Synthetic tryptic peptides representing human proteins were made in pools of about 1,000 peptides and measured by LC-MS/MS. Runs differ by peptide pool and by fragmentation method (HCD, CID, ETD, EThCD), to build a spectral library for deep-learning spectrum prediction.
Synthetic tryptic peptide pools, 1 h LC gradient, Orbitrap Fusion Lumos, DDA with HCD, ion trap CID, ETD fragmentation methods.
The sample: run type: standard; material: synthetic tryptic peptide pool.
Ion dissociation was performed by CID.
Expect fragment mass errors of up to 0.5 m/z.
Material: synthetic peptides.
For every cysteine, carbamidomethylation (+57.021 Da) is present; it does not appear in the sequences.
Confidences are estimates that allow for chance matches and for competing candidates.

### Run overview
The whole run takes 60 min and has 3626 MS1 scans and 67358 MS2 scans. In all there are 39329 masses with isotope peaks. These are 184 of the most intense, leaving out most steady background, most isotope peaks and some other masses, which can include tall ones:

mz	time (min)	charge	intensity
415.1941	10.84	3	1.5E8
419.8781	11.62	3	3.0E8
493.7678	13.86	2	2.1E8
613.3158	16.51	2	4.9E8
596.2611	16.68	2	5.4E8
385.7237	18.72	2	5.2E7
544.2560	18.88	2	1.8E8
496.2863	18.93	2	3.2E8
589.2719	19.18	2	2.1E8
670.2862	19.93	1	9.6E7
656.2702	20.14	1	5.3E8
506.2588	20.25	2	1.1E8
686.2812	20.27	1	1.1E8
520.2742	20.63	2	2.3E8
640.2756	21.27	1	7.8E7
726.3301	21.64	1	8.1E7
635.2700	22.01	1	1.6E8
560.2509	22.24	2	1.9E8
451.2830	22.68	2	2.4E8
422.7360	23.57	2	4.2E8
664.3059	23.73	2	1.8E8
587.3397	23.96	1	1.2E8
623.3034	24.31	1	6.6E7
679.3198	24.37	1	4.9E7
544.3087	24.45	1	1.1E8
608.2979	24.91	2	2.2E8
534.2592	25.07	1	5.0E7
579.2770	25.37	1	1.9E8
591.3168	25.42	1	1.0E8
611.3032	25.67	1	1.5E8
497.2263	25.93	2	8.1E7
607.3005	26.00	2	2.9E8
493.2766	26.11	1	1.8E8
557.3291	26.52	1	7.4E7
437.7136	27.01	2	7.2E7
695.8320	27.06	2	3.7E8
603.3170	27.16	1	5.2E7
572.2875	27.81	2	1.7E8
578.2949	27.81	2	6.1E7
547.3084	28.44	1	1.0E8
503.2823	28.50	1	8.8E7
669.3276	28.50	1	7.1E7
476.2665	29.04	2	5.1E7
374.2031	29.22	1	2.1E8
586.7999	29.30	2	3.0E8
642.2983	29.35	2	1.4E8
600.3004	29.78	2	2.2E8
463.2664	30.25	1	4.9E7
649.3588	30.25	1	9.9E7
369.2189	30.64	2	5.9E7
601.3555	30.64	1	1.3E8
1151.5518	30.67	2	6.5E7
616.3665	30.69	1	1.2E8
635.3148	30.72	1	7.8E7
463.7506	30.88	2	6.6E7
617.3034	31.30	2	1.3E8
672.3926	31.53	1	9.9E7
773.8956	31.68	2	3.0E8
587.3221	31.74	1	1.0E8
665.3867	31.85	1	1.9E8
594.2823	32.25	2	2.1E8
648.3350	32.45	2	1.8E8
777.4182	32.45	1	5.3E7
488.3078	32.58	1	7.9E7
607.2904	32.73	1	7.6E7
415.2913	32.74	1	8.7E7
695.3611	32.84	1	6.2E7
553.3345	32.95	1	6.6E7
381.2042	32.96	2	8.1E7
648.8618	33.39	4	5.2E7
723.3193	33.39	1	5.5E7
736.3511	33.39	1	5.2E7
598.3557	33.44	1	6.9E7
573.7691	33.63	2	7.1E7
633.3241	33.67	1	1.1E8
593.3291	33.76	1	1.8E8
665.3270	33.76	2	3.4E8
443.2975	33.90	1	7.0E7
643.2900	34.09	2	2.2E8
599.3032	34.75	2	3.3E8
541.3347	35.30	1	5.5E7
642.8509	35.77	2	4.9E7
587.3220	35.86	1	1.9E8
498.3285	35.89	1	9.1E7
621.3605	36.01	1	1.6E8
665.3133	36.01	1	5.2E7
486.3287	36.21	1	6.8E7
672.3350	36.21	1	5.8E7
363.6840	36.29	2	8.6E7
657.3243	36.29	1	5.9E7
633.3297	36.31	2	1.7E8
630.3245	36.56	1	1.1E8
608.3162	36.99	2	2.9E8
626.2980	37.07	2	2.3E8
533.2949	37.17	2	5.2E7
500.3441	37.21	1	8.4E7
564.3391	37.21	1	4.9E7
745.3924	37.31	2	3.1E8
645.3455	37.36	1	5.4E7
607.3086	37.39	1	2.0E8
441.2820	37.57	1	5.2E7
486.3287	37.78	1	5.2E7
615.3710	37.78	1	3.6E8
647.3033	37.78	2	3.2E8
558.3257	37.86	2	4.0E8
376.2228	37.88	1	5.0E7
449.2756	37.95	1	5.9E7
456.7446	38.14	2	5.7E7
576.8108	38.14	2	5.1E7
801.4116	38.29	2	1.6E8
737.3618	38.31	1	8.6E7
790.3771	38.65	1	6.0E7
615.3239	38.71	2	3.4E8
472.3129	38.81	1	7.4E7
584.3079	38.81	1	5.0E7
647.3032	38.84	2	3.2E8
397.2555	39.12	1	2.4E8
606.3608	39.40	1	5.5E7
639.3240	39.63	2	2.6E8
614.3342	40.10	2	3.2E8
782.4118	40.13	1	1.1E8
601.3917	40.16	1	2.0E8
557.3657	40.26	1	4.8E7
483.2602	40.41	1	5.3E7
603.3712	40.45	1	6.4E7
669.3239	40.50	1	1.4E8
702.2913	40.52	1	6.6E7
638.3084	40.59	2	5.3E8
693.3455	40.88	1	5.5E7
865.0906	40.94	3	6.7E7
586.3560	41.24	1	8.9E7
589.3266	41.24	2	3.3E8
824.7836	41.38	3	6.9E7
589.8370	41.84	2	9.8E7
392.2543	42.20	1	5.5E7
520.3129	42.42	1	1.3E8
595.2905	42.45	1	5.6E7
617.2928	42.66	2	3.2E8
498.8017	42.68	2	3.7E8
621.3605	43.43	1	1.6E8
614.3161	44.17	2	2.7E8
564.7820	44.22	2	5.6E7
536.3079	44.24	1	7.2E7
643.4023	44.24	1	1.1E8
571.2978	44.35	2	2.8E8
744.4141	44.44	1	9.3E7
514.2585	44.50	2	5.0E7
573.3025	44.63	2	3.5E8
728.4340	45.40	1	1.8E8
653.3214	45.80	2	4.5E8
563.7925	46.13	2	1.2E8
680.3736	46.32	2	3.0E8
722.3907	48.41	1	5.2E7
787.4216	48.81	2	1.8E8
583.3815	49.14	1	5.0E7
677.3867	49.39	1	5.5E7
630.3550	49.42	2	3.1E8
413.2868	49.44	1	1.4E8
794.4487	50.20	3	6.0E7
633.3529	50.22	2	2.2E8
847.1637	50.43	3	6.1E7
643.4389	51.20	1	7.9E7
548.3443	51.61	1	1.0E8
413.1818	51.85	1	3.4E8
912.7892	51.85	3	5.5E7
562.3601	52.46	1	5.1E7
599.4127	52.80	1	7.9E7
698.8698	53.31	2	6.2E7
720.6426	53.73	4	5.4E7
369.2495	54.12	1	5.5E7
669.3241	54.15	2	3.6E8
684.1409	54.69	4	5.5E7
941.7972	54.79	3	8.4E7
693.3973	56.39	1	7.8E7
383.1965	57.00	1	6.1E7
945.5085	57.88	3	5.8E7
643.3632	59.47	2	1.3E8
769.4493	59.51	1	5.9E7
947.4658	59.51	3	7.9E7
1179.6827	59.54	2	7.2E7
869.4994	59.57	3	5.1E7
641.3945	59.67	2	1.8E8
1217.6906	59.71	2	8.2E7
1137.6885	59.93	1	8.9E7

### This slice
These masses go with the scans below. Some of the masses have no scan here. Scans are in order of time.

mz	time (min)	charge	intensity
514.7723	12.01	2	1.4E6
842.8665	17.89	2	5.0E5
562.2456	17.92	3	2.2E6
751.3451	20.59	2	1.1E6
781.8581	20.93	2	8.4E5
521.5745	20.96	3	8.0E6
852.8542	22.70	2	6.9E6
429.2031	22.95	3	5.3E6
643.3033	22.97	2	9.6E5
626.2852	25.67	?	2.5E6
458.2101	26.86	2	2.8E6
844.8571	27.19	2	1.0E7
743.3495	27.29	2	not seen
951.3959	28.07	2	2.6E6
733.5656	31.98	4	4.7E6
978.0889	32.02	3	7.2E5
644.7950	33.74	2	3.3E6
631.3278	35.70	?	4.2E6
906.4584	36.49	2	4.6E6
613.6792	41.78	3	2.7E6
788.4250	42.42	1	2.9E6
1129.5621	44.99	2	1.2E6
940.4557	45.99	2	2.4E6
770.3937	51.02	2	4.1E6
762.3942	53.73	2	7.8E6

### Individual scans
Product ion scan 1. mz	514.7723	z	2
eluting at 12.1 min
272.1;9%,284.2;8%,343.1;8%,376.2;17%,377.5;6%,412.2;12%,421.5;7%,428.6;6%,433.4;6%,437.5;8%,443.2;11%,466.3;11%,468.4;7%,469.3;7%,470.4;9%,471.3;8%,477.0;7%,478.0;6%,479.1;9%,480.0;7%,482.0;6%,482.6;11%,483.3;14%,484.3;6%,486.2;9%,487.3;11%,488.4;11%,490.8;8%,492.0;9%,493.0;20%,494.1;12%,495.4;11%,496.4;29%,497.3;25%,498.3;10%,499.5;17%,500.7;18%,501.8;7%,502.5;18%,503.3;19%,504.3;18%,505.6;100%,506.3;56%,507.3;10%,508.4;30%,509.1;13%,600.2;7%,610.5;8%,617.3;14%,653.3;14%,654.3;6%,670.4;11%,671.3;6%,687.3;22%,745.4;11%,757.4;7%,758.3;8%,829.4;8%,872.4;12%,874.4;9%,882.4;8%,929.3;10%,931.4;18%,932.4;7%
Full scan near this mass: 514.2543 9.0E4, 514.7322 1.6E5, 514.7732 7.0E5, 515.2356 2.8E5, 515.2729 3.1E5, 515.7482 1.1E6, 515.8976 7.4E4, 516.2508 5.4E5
Peptide: PGEQLQTQK
ID confidence: high, 99%
Peak identities:
505.6 p-H2O 2+
931.4 y_8
376.2 y_3
617.3 y_5
653.3 b_6
412.2 b_4
466.3 y_8 2+
745.4 y_6
487.3 y_4-NH3
874.4 y_7
284.2 b_3
882.4 b_8
932.4 y_8 13C
654.3 b_6 13C

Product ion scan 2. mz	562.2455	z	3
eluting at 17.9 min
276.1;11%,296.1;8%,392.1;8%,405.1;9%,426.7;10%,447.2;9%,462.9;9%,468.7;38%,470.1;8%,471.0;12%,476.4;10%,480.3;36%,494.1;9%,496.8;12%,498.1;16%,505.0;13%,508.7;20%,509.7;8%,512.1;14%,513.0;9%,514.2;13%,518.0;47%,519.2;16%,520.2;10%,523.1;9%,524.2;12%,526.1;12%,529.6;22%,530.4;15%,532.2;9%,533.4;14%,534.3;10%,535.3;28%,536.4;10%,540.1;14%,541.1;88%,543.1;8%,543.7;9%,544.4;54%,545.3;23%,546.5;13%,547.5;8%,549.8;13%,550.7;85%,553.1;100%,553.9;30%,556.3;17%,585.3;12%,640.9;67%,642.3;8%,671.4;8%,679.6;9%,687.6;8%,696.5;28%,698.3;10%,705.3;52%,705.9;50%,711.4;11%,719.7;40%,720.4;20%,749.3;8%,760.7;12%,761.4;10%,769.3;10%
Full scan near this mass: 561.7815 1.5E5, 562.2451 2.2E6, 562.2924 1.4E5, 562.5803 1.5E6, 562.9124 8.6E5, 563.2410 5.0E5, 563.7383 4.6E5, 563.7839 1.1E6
Peptide: M[Oxidation]QESQETHISNHLD
ID confidence: high, 99%
Peak identities:
550.7 b_9 2+
640.9 y_11 2+
705.3 y_12 2+
518.0 b_13 3+
719.7 b_12 2+
468.7 y_8 2+
480.3 b_12 3+ or y_4-H2O
498.1 y_4
533.4 y_9 2+
585.3 y_5
276.1 b_2
698.3 y_6
405.1 b_3
749.3 b_6

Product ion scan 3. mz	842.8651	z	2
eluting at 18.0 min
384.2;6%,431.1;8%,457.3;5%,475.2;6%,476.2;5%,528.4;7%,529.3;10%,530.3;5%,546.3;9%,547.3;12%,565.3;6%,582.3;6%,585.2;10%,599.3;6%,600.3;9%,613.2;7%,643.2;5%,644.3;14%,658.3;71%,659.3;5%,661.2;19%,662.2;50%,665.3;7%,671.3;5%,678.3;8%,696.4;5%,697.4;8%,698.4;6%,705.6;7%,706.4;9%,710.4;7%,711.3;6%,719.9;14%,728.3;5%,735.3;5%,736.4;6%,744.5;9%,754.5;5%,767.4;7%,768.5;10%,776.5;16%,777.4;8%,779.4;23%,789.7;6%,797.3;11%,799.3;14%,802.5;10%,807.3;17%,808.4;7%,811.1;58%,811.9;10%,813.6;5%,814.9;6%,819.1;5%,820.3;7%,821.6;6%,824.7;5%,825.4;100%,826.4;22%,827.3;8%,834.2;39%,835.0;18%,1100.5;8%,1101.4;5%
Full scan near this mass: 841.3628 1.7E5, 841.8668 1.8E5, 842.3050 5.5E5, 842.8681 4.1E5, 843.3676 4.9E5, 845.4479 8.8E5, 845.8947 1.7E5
Peptide: M[Oxidation]QESQETHISNHLD
ID confidence: medium, 65%
Peak identities:
834.2 p-H2O 2+
776.5 b_13 2+
719.9 b_12 2+
585.2 y_5
1100.5 b_9
475.2 b_4-NH3
384.2 y_3
1101.4 b_9 13C

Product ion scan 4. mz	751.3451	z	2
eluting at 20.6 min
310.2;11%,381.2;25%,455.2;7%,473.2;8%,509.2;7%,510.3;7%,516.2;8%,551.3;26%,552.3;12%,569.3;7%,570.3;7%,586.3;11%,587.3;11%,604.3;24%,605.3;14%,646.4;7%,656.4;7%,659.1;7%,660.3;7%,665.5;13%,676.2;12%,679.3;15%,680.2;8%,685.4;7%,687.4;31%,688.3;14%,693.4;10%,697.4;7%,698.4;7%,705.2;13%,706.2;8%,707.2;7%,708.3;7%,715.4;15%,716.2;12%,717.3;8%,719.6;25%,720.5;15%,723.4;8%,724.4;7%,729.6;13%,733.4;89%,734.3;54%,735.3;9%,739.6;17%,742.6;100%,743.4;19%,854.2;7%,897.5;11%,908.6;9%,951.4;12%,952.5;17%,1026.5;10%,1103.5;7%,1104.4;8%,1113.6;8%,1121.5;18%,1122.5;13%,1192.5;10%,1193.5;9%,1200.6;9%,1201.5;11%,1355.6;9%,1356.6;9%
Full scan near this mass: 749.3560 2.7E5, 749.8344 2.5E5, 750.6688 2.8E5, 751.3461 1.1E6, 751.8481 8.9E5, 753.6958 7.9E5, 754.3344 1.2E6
Peptide: ATESSEM[Oxidation]AQGLAYK
ID confidence: high, 99%
Peak identities:
742.6 p-H2O 2+
733.4 y_7-NH3
734.3 y_7-NH3 13C
551.3 y_5
381.2 y_3
1121.5 b_11
679.3 y_6
665.5 y_12 2+
1122.5 b_11 13C
552.3 y_5 13C
951.4 b_9
587.3 b_6-H2O
310.2 y_2
897.5 y_8
1192.5 b_12
1026.5 y_9
1355.6 b_13
1356.6 b_13 13C
1193.5 b_12 13C
1200.6 y_11
1104.4 b_11-NH3
680.2 y_6 13C
1113.6 y_10
1103.5 b_11-H2O
656.4 y_12-H2O 2+

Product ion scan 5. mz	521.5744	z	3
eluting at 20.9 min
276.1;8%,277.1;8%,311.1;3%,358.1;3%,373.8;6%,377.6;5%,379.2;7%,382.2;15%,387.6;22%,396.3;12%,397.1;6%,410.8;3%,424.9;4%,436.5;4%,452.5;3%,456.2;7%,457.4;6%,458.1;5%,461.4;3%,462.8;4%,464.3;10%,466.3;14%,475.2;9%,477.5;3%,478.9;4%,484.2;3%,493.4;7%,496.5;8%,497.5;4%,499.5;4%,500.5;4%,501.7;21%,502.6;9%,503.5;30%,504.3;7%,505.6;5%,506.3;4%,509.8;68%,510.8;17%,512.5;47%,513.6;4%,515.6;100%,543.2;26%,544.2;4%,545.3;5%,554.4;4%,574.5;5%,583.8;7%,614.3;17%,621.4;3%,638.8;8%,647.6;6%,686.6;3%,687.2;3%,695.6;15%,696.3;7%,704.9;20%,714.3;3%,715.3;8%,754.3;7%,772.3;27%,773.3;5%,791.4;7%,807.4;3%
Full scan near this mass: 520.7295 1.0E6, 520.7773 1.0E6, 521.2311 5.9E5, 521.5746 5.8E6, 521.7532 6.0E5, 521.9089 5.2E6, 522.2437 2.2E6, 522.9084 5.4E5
Peptide: GPNQSHGIGTASWNH
ID confidence: high, 99%
Peak identities:
515.6 p-H2O 3+
772.3 y_7
543.2 y_4
501.7 b_11-H2O 2+
704.9 y_13 2+
614.3 y_5
466.3 b_10-H2O 2+ or b_5-H2O
396.3 b_8 2+
475.2 b_10 2+
715.3 y_6
583.8 y_11 2+
456.2 y_3
379.2 b_4-H2O
791.4 b_8
773.3 y_7 13C
544.2 y_4 13C
484.2 b_5

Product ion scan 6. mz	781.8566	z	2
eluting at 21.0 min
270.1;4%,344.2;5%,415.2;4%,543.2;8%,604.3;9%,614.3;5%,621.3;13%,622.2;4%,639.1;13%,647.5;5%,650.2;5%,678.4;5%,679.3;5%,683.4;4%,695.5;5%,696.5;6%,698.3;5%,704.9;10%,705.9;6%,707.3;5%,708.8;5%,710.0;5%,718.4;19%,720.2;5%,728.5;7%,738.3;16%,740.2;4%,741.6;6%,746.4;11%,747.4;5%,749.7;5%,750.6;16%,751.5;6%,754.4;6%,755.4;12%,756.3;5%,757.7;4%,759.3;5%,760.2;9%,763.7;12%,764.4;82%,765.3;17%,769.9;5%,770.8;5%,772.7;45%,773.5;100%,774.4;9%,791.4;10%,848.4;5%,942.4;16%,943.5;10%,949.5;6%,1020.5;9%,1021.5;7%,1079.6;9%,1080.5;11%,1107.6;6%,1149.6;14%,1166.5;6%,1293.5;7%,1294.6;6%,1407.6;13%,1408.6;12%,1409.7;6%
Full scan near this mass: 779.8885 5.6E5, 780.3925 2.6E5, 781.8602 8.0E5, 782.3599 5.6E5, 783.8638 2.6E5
Same neutral mass as scan 5, in a different charge state and at about the same time. Recurring here: scan 5's b_8, y_4, y_5 and y_13 2+.
Peptide: GPNQSHGIGTASWNH
ID confidence: high, 99%
Peak identities:
772.7 p-H2O 2+
942.4 y_9
1149.6 y_11-NH3
621.3 b_6
1407.6 b_14
1408.6 y_13
943.5 y_9 13C
704.9 y_13 2+
791.4 b_8
604.3 b_6-NH3
1079.6 y_10
1020.5 b_11
543.2 y_4
1293.5 b_13
754.4 y_7-H2O
949.5 b_10
1107.6 b_12
1409.7 y_13 13C
1166.5 y_11
614.3 y_5
848.4 b_9
678.4 b_7
698.3 y_6-NH3
270.1 y_2
622.2 b_6 13C

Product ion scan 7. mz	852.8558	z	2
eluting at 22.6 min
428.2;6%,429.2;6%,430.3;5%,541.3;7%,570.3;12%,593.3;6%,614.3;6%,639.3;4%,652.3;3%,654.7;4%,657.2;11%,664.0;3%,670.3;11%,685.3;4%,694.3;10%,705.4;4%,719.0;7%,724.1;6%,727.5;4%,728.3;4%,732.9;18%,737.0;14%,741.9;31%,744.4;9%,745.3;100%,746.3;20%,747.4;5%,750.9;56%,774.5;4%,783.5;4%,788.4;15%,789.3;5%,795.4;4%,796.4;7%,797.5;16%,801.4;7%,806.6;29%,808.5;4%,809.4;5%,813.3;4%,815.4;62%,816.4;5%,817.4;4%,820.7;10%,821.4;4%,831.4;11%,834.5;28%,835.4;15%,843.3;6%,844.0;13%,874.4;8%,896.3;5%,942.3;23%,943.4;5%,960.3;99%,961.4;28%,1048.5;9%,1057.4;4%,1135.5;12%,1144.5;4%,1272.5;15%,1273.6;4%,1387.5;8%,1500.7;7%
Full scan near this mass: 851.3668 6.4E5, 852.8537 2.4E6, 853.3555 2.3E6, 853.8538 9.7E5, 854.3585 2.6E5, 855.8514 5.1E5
Peptide: GHM[Oxidation]DLSSSEPSQDIEG
ID confidence: high, 99%
Peak identities:
745.3 y_7
960.3 b_9
815.4 b_15 2+ or y_15-H2O 2+
750.9 b_14 2+
741.9 b_14-H2O 2+
942.3 b_9-H2O
746.3 y_7 13C
1272.5 b_12
844.0 p-H2O 2+
1135.5 y_11
570.3 b_5
831.4 b_8
657.2 b_6
694.3 b_13 2+
1048.5 y_10
744.4 b_7
1387.5 b_13
874.4 y_8
1500.7 b_14
728.3 y_7-NH3
1144.5 b_11
813.3 b_8-H2O
1057.4 b_10
639.3 b_6-H2O
1273.6 b_12 13C

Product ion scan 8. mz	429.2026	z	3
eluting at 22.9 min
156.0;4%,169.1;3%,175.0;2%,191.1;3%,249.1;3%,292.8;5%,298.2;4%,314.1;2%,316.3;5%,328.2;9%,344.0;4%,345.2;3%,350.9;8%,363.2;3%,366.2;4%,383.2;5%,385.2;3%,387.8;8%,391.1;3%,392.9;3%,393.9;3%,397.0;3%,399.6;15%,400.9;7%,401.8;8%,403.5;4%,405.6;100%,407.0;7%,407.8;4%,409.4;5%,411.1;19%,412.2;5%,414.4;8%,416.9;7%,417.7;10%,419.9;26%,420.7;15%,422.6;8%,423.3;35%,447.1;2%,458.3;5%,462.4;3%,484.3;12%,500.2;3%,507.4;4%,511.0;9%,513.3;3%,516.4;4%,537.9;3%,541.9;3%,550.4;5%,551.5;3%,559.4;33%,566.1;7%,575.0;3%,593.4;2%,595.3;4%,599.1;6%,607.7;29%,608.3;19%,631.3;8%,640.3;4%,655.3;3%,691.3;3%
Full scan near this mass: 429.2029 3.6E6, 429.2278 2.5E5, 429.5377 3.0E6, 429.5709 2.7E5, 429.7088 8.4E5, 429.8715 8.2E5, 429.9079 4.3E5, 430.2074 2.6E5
Peptide: APGHYEFTQVH
ID confidence: high, 99%
Peak identities:
405.6 y_10 3+
423.3 p-H2O 3+
559.4 y_9 2+
607.7 y_10 2+
484.3 y_4
328.2 b_6 2+
631.3 y_5
401.8 b_7 2+
383.2 y_3
156.0 y_1
363.2 b_4
655.3 b_6
169.1 b_2

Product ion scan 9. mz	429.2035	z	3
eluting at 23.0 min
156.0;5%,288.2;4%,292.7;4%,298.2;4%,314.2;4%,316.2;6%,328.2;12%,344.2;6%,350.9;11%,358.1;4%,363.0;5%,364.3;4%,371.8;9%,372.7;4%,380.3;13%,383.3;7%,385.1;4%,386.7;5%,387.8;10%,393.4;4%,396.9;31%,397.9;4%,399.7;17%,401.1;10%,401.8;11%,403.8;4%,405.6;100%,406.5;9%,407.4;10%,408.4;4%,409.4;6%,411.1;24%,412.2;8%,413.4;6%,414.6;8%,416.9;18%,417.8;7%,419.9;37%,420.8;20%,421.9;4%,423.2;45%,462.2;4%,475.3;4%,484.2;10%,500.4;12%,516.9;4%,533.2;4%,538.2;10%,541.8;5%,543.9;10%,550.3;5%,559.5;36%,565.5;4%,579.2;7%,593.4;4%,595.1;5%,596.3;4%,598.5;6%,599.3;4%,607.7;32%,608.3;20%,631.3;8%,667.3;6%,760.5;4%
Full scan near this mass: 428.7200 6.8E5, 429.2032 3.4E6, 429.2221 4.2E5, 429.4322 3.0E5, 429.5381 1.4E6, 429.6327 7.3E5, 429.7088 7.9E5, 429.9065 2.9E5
The same precursor as scan 8 and at about the same time. Recurring here: scan 8's b_7 2+, y_1, y_3, y_4, y_5, y_9 2+, y_10 2+ and y_10 3+.
Peptide: APGHYEFTQVH
ID confidence: high, 99%
Peak identities:
405.6 y_10 3+
423.2 p-H2O 3+
559.5 y_9 2+
607.7 y_10 2+
328.2 b_6 2+
401.8 b_7 2+
484.2 y_4
371.8 y_6-H2O 2+
631.3 y_5
383.3 y_3
316.2 y_5 2+
156.0 y_1
462.2 y_7 2+
760.5 y_6

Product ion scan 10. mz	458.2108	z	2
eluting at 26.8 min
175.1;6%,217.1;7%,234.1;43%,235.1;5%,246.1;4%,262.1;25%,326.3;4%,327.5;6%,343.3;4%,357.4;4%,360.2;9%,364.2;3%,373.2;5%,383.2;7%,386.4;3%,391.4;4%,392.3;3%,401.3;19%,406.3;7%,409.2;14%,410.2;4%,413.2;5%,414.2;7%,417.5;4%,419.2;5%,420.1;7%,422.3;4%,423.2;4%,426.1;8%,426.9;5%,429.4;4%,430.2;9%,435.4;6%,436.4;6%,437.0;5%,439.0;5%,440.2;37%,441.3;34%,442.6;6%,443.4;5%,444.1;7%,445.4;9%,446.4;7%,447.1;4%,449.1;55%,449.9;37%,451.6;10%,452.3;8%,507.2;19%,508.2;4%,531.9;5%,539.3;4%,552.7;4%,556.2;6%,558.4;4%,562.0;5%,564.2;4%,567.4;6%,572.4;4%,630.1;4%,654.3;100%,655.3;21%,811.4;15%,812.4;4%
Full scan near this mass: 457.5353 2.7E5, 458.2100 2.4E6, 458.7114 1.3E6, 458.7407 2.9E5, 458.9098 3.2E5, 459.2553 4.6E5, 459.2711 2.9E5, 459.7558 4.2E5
Peptide: NFFM[Oxidation]NAR
ID confidence: high, 99%
Peak identities:
654.3 y_5
449.1 p-H2O 2+
234.1 a_2
262.1 b_2
655.3 y_5 13C
507.2 y_4
401.3 y_6 2+
409.2 b_3
360.2 y_3
175.1 y_1
556.2 b_4
508.2 y_4 13C
246.1 y_2
410.2 b_3 13C
539.3 b_4-NH3

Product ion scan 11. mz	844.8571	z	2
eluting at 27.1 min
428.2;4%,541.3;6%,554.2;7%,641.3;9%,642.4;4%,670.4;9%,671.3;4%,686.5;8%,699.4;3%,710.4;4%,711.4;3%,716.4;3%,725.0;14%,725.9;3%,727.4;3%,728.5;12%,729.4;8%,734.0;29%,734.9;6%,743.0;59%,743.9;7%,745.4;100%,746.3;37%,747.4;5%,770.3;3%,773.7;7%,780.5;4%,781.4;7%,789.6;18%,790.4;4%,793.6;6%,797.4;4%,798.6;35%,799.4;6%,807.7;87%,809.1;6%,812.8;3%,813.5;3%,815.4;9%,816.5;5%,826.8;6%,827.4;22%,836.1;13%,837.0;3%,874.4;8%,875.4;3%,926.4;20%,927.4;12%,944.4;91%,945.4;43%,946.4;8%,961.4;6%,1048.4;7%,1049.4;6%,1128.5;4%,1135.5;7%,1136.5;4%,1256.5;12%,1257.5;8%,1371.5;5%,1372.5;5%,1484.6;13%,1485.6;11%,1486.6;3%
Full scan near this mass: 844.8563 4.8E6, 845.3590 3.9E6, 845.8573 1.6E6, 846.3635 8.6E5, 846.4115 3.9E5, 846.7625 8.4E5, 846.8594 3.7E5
Against scan 7, this peptide measures about 16.00 Da lighter. Shared peaks include that scan's y_7, y_8, y_10 and y_11. Moved by the same mass: scan 7's b_5 to 554.2, b_6 to 641.3, b_8 to 815.4, b_9 to 944.4, b_11 to 1128.5.
Peptide: GHMDLSSSEPSQDIEG
ID confidence: high, 99%
Peak identities:
745.4 y_7
944.4 b_9
807.7 b_15 2+ or y_15-H2O 2+
743.0 b_14 2+
945.4 b_9 13C
746.3 y_7 13C
734.0 b_14-H2O 2+
926.4 b_9-H2O
836.1 p-H2O 2+
1484.6 b_14
728.5 b_7 or y_7-NH3
1256.5 b_12
927.4 b_9-H2O 13C
1485.6 b_14 13C
641.3 b_6
815.4 b_8
686.5 b_13 2+
874.4 y_8
1257.5 b_12 13C
1135.5 y_11
1048.4 y_10
554.2 b_5
961.4 y_9
1049.4 y_10 13C
1371.5 b_13
1372.5 b_13 13C
642.4 b_6 13C
1136.5 y_11 13C
797.4 b_8-H2O
710.4 b_7-H2O
1128.5 b_11
875.4 y_8 13C
727.4 y_7-H2O

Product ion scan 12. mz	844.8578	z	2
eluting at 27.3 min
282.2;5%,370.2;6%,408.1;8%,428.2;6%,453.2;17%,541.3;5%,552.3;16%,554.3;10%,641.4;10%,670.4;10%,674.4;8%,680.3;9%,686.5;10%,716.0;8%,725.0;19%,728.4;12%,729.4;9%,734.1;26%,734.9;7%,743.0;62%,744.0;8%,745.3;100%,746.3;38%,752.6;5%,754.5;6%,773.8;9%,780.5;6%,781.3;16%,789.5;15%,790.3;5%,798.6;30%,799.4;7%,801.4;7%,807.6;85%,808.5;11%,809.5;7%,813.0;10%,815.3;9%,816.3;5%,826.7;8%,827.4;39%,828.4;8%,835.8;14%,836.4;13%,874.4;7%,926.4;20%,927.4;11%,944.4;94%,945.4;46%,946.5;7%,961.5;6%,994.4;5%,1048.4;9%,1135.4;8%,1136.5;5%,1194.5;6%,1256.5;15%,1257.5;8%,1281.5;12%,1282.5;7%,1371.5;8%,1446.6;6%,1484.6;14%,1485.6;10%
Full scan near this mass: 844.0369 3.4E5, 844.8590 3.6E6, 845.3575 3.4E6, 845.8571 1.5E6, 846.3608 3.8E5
Same precursor as scan 11 and at about the same time. Recurring here: scan 11's b_13 2+, b_14, b_14 2+, y_7, y_8, y_9, y_10 and y_11.
Peptide: GHMDLSSSEPSQDIEG
ID confidence: high, 99%
Peak identities:
745.3 y_7
944.4 b_9
807.6 b_15 2+ or y_15-H2O 2+
743.0 b_14 2+
945.4 b_9 13C
746.3 y_7 13C
926.4 b_9-H2O
1256.5 b_12
1484.6 b_14
835.8 p-H2O 2+
728.4 b_7
927.4 b_9-H2O 13C
554.3 b_5
686.5 b_13 2+
641.4 b_6
1485.6 b_14 13C
1048.4 y_10
815.3 b_8
1135.4 y_11
408.1 b_8 2+
1257.5 b_12 13C
1371.5 b_13
874.4 y_8
961.5 y_9
1136.5 y_11 13C

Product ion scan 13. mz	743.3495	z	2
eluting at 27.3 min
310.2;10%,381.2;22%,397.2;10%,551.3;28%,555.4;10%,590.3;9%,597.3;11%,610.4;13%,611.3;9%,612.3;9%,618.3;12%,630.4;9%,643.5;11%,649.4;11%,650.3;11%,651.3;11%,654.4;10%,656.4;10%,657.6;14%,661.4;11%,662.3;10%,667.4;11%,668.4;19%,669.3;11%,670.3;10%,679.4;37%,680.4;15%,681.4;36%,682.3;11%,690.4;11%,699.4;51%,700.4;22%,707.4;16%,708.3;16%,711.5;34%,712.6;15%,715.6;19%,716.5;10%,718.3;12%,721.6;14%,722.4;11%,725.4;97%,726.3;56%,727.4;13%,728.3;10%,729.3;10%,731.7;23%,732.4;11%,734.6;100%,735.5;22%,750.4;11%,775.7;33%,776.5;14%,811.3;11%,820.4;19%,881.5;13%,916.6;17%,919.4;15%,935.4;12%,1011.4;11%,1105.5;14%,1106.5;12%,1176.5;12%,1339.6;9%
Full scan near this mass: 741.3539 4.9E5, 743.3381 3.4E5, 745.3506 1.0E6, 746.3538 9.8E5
Against scan 4, this peptide measures about 15.99 Da lighter. Recurring here: that scan's y_2, y_3, y_5 and y_6. Moved by the same mass: scan 4's b_9 to 935.4, b_11 to 1105.5, b_12 to 1176.5, b_13 to 1339.6, y_8 to 881.5.
Peptide: ATESSEMAQGLAYK
ID confidence: high, 99%
Peak identities:
734.6 p-H2O 2+
679.4 y_6
551.3 y_5
381.2 y_3
680.4 y_6 13C
1105.5 b_11
657.6 y_12 2+
881.5 y_8
1106.5 b_11 13C
718.3 b_7-H2O
1176.5 b_12
935.4 b_9
661.4 y_6-H2O
750.4 y_7
310.2 y_2
1339.6 b_13

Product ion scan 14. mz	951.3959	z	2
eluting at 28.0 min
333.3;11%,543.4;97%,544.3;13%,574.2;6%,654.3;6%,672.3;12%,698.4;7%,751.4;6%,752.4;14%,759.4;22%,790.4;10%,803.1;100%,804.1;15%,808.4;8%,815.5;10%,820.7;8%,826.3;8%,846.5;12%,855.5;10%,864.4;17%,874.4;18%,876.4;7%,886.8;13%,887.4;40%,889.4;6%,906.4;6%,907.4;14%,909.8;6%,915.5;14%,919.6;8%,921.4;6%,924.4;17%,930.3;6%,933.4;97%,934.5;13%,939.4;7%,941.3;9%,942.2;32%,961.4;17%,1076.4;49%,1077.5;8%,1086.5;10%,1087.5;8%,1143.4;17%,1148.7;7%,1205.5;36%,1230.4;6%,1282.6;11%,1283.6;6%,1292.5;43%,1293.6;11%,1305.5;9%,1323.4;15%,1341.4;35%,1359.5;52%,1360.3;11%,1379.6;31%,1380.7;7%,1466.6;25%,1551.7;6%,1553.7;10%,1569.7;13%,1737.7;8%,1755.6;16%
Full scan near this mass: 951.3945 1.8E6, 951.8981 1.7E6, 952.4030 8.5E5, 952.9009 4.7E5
Peptide: SSSSSSSSEDSDSEPLWK
ID confidence: high, 99%
Peak identities:
543.4 y_4
1359.5 b_14
1076.4 y_9
1292.5 y_11
1205.5 y_10
1341.4 b_14-H2O
942.2 p-H2O 2+
1379.6 y_12
1466.6 y_13
759.4 y_6
874.4 y_7
961.4 y_8
1143.4 b_12
864.4 y_16 2+
1755.6 b_17
1569.7 b_16
544.3 y_4 13C
672.3 y_5
333.3 y_2
1293.6 y_11 13C
1360.3 b_14 13C
855.5 y_16-H2O 2+
1553.7 y_14
941.3 b_10
808.4 b_9-H2O
826.3 b_9
1737.7 b_17-H2O
1077.5 y_9 13C
1380.7 y_12 13C
1230.4 b_13
1551.7 b_16-H2O
654.3 y_5-H2O

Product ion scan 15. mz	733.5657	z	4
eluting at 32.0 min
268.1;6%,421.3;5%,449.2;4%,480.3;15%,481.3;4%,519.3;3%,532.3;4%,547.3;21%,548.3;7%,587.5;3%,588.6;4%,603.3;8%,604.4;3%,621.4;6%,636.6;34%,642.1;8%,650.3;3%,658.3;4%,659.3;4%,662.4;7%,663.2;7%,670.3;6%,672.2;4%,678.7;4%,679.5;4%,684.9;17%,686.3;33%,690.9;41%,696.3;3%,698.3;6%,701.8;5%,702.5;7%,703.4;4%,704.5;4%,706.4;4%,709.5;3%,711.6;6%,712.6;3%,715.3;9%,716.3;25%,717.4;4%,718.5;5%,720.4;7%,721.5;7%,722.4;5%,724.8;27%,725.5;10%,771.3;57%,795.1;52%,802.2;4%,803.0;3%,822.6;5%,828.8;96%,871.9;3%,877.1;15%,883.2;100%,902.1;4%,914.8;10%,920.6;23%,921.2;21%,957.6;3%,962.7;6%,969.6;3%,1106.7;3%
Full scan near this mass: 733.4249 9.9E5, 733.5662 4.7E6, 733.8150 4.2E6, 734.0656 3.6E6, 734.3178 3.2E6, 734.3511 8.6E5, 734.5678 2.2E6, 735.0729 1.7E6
Peptide: ATLYTAVCQCCYDCHAGIHGEAFAR
ID confidence: high, 99%
Peak identities:
828.8 y_21 3+
771.3 y_19 3+
795.1 b_13-H2O 2+ or y_20 3+
920.6 y_23 3+
684.9 y_17 3+
603.3 b_6-H2O
702.5 b_7-H2O
720.4 b_7
621.4 b_6
268.1 b_3-H2O
532.3 b_5-H2O
449.2 b_4
650.3 y_6
604.4 b_6-H2O 13C
957.6 y_9

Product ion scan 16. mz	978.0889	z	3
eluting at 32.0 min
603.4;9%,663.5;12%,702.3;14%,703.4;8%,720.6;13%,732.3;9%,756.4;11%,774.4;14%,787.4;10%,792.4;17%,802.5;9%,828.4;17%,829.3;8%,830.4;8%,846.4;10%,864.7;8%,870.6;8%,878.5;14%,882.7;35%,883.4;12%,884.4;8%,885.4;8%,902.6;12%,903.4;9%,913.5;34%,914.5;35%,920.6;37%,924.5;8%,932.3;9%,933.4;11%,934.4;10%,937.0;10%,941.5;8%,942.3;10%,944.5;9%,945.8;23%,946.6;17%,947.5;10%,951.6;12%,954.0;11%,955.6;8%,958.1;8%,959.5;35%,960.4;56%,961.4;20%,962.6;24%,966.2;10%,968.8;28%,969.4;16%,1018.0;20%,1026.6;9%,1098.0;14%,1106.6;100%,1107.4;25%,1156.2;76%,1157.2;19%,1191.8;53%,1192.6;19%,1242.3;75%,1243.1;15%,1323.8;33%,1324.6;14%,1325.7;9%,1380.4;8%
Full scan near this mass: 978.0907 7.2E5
Peptide: ATLYTAVCQCCYDCHAGIHGEAFAR via the M+1 peak
ID confidence: high, 98%
Peak identities:
1106.6 y_18 2+
1156.2 y_19 2+
1242.3 y_21 2+
1191.8 y_20 2+
920.6 y_23 3+
882.7 y_15 2+ or y_22 3+
1323.8 y_22 2+
962.6 y_16 2+
702.3 b_7-H2O
720.6 b_7 or y_13 2+
663.5 y_12 2+
787.4 y_7
603.4 b_6-H2O
1026.6 y_17 2+
802.5 y_14 2+
703.4 b_7-H2O 13C
1380.4 y_23 2+

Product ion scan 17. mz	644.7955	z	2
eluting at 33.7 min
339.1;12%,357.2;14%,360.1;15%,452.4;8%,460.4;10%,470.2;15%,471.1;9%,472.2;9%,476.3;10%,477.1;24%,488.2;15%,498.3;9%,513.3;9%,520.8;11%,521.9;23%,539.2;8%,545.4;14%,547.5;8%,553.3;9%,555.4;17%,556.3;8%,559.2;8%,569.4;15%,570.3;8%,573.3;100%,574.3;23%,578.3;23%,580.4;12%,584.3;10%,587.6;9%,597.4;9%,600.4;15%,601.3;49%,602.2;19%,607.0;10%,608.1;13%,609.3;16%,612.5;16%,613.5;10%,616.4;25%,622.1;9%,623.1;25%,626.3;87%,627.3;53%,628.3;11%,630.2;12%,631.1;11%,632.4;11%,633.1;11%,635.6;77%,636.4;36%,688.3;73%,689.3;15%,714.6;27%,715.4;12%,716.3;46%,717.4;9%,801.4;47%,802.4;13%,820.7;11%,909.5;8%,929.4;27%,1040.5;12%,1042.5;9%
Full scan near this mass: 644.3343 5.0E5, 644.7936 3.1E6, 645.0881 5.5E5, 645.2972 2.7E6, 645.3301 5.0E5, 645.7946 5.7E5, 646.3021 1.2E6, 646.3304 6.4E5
Peptide: MDIQLDPARDD
ID confidence: high, 99%
Peak identities:
573.3 y_5
635.6 p-H2O 2+
688.3 y_6
601.3 b_5
801.4 y_7
716.3 b_6
929.4 y_8
574.3 y_5 13C
521.9 y_9 2+
602.2 b_5 13C
470.2 b_4-H2O
488.2 b_4
689.3 y_6 13C
360.1 b_3
802.4 y_7 13C
1040.5 b_9
476.3 y_4
584.3 b_5-NH3
717.4 b_6 13C
1042.5 y_9

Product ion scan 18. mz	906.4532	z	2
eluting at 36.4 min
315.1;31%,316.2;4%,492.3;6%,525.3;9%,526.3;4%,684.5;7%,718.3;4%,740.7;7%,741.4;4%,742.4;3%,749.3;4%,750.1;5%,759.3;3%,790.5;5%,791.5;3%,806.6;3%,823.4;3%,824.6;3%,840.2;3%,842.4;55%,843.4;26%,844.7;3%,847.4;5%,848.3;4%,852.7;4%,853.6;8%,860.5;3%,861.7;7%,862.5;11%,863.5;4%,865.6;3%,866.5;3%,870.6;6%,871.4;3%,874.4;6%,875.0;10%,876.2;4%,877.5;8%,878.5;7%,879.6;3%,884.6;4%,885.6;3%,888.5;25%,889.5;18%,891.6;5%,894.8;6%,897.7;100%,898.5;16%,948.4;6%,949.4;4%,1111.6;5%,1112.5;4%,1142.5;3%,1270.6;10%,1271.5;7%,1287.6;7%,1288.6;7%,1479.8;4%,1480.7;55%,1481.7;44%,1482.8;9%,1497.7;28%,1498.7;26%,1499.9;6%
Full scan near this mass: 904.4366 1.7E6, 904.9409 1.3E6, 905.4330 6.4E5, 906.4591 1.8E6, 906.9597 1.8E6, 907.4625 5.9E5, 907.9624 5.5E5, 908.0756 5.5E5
Peptide: QPIFSQYASHQPLPQA
ID confidence: high, 99%
Peak identities:
897.7 p-H2O 2+
842.4 y_15 2+
1480.7 b_13-NH3
1481.7 b_13-NH3 13C
315.1 y_3
1497.7 b_13
1498.7 b_13 13C
1270.6 b_11-NH3
525.3 y_5
877.5 y_8
1288.6 b_11 13C
1271.5 b_11-NH3 13C
1287.6 b_11
948.4 y_9
1111.6 y_10
847.4 b_7-NH3
790.5 y_7
1479.8 b_13-H2O
526.3 y_5 13C
1112.5 y_10 13C
949.4 y_9 13C
1142.5 b_10-NH3
860.5 y_8-NH3

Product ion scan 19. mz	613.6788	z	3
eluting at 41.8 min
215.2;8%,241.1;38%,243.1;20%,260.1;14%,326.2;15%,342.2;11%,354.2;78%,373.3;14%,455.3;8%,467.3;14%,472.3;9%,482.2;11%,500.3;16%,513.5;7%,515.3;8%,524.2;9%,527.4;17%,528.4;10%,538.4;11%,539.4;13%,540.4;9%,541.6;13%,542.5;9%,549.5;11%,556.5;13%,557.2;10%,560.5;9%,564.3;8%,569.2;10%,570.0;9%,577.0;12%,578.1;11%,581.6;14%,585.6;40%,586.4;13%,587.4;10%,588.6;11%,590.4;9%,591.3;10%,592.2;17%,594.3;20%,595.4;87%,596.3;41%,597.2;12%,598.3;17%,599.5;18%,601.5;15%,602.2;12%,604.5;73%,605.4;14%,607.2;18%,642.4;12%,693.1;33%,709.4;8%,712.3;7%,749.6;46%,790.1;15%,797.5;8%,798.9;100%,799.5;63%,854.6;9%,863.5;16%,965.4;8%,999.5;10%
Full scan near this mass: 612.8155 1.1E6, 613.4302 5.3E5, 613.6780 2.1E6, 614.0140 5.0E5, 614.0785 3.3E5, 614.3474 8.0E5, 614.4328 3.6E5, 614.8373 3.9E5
Peptide: IEVLTTTDSQKLLHQL
ID confidence: high, 99%
Peak identities:
798.9 y_14 2+
749.6 y_13 2+
693.1 y_12 2+
243.1 b_2
592.2 y_10 2+
863.5 y_15 2+
260.1 y_2
556.5 b_5
541.6 y_9 2+
642.4 y_11 2+
342.2 b_3
538.4 b_5-H2O
854.6 b_15 2+ or y_15-H2O 2+
215.2 a_2
455.3 b_4

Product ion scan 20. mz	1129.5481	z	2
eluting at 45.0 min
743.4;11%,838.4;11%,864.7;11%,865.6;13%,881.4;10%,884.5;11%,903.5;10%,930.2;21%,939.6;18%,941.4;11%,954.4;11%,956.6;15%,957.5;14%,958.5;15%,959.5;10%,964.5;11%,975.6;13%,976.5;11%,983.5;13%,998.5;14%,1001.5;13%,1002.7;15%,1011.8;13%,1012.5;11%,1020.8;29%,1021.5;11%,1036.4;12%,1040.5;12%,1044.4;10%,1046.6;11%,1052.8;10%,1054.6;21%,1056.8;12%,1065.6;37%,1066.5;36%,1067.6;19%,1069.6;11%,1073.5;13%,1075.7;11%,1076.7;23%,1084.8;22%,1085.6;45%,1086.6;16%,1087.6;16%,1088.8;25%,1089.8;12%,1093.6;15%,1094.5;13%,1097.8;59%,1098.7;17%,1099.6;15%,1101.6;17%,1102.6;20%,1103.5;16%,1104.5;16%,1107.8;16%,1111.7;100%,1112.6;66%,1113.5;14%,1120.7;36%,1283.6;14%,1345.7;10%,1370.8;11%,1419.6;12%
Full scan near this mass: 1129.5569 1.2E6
Peptide: QILM[Oxidation]EEKSPSFQLESLYEA
ID confidence: medium, 75%
Peak identities:
1065.6 y_18 2+
1120.7 p-H2O 2+
958.5 b_8-NH3
1283.6 y_11
975.6 b_8
1370.8 y_12
743.4 b_6-NH3
959.5 b_8-NH3 13C

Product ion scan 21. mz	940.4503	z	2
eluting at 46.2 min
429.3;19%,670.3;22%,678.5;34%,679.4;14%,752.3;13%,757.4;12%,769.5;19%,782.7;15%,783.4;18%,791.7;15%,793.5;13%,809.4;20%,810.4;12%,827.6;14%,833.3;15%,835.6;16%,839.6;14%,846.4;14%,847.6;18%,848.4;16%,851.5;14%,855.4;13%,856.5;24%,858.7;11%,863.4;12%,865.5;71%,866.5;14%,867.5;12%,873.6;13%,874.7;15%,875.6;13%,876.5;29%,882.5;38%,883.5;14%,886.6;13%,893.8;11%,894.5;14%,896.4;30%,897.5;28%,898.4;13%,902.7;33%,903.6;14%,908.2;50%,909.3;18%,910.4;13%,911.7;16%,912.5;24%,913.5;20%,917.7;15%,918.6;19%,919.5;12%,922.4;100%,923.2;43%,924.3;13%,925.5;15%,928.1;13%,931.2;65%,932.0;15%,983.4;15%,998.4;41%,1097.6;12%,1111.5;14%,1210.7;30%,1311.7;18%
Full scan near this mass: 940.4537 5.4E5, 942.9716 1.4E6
Peptide: LQLDGNQITNLTDSSFGG
ID confidence: fairly high, 90%
Peak identities:
865.5 b_8-NH3
931.2 p-H2O 2+
998.4 y_10
882.5 b_8
1210.7 b_11
897.5 y_9
670.3 y_7
769.5 b_7
783.4 y_8
1311.7 b_12
1111.5 y_11
866.5 b_8-NH3 13C
883.5 b_8 13C
898.4 y_9 13C
752.3 b_7-NH3
1097.6 b_10

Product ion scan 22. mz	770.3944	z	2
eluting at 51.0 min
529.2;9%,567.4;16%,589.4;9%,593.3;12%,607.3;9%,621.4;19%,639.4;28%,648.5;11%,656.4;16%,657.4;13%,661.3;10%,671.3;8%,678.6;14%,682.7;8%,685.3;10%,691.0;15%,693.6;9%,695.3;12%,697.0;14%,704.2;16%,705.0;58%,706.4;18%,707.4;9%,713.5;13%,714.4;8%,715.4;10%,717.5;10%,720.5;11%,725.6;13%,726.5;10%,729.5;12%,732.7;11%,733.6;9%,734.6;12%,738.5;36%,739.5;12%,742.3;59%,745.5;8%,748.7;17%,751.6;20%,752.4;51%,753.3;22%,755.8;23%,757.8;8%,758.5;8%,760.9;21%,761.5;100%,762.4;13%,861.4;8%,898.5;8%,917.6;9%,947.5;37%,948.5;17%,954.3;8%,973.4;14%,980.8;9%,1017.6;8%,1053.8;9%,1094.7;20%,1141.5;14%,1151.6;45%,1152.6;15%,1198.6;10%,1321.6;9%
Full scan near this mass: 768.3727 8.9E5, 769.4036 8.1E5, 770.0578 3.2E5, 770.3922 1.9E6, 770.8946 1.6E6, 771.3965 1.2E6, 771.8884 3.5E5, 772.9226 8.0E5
Peptide: M[Oxidation]AGLGFWGHPAGPLL
ID confidence: high, 99%
Peak identities:
705.0 b_14 2+
1151.6 y_11
947.5 y_9
1094.7 y_10
948.5 y_9 13C
567.4 y_6
1152.6 y_11 13C
1141.5 b_11
973.4 b_9
697.0 y_14 2+
593.3 b_6
661.3 y_13 2+
1198.6 b_12
1321.6 y_13

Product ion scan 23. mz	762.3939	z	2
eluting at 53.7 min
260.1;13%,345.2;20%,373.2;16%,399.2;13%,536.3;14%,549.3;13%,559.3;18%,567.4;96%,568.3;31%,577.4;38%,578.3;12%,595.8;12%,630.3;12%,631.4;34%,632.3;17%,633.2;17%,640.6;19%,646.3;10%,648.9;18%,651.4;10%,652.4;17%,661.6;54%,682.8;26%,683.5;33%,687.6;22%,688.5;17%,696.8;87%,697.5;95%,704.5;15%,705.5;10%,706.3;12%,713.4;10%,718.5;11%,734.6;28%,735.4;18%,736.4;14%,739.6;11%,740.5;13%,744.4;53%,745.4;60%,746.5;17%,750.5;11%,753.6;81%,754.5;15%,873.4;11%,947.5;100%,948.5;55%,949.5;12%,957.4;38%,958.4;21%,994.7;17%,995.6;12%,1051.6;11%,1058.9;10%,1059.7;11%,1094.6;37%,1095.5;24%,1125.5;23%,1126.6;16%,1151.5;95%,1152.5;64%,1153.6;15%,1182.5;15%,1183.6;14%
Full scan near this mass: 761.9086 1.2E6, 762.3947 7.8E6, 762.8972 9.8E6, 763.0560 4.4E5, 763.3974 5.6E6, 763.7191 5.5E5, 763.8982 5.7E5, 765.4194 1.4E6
Compared with scan 22, the neutral mass is about 16.00 Da lighter. Recurring here: that scan's y_6, y_9, y_10, y_11 and y_13 2+. Moved by the same mass: that scan's b_6 to 577.4, b_9 to 957.4, b_11 to 1125.5, b_12 to 1182.5.
Peptide: MAGLGFWGHPAGPLL
ID confidence: high, 99%
Peak identities:
947.5 y_9
567.4 y_6
1151.5 y_11
696.8 y_14 2+ or b_14 2+
753.6 p-H2O 2+
1152.5 y_11 13C
745.4 b_7-H2O
948.5 y_9 13C
661.6 y_13 2+
957.4 b_9
577.4 b_6
1094.6 y_10
568.3 y_6 13C
1095.5 y_10 13C
1125.5 b_11
958.4 b_9 13C
345.2 a_4
559.3 b_6-H2O
746.5 b_7-H2O 13C
1126.6 b_11 13C
373.2 b_4
704.5 y_7
1182.5 b_12
549.3 a_6 or y_6-H2O
260.1 b_3
399.2 y_4
578.3 b_6 13C

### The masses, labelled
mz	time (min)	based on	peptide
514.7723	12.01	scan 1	PGEQLQTQK
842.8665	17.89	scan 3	M[Oxidation]QESQETHISNHLD (uncertain)
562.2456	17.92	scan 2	M[Oxidation]QESQETHISNHLD
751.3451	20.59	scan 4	ATESSEM[Oxidation]AQGLAYK
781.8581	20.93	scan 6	GPNQSHGIGTASWNH
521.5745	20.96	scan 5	GPNQSHGIGTASWNH
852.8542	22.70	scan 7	GHM[Oxidation]DLSSSEPSQDIEG
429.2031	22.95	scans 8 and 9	APGHYEFTQVH
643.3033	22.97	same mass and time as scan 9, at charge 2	APGHYEFTQVH
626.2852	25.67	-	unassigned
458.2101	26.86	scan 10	NFFM[Oxidation]NAR
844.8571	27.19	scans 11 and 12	GHMDLSSSEPSQDIEG
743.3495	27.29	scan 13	ATESSEMAQGLAYK
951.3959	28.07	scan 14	SSSSSSSSEDSDSEPLWK
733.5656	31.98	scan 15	ATLYTAVCQCCYDCHAGIHGEAFAR
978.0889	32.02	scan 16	ATLYTAVCQCCYDCHAGIHGEAFAR via the M+1 peak
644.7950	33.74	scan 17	MDIQLDPARDD
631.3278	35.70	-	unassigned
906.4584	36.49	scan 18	QPIFSQYASHQPLPQA
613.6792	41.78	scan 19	IEVLTTTDSQKLLHQL
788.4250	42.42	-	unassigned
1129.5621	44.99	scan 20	QILM[Oxidation]EEKSPSFQLESLYEA (uncertain)
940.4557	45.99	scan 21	LQLDGNQITNLTDSSFGG
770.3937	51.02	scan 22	M[Oxidation]AGLGFWGHPAGPLL
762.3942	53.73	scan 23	MAGLGFWGHPAGPLL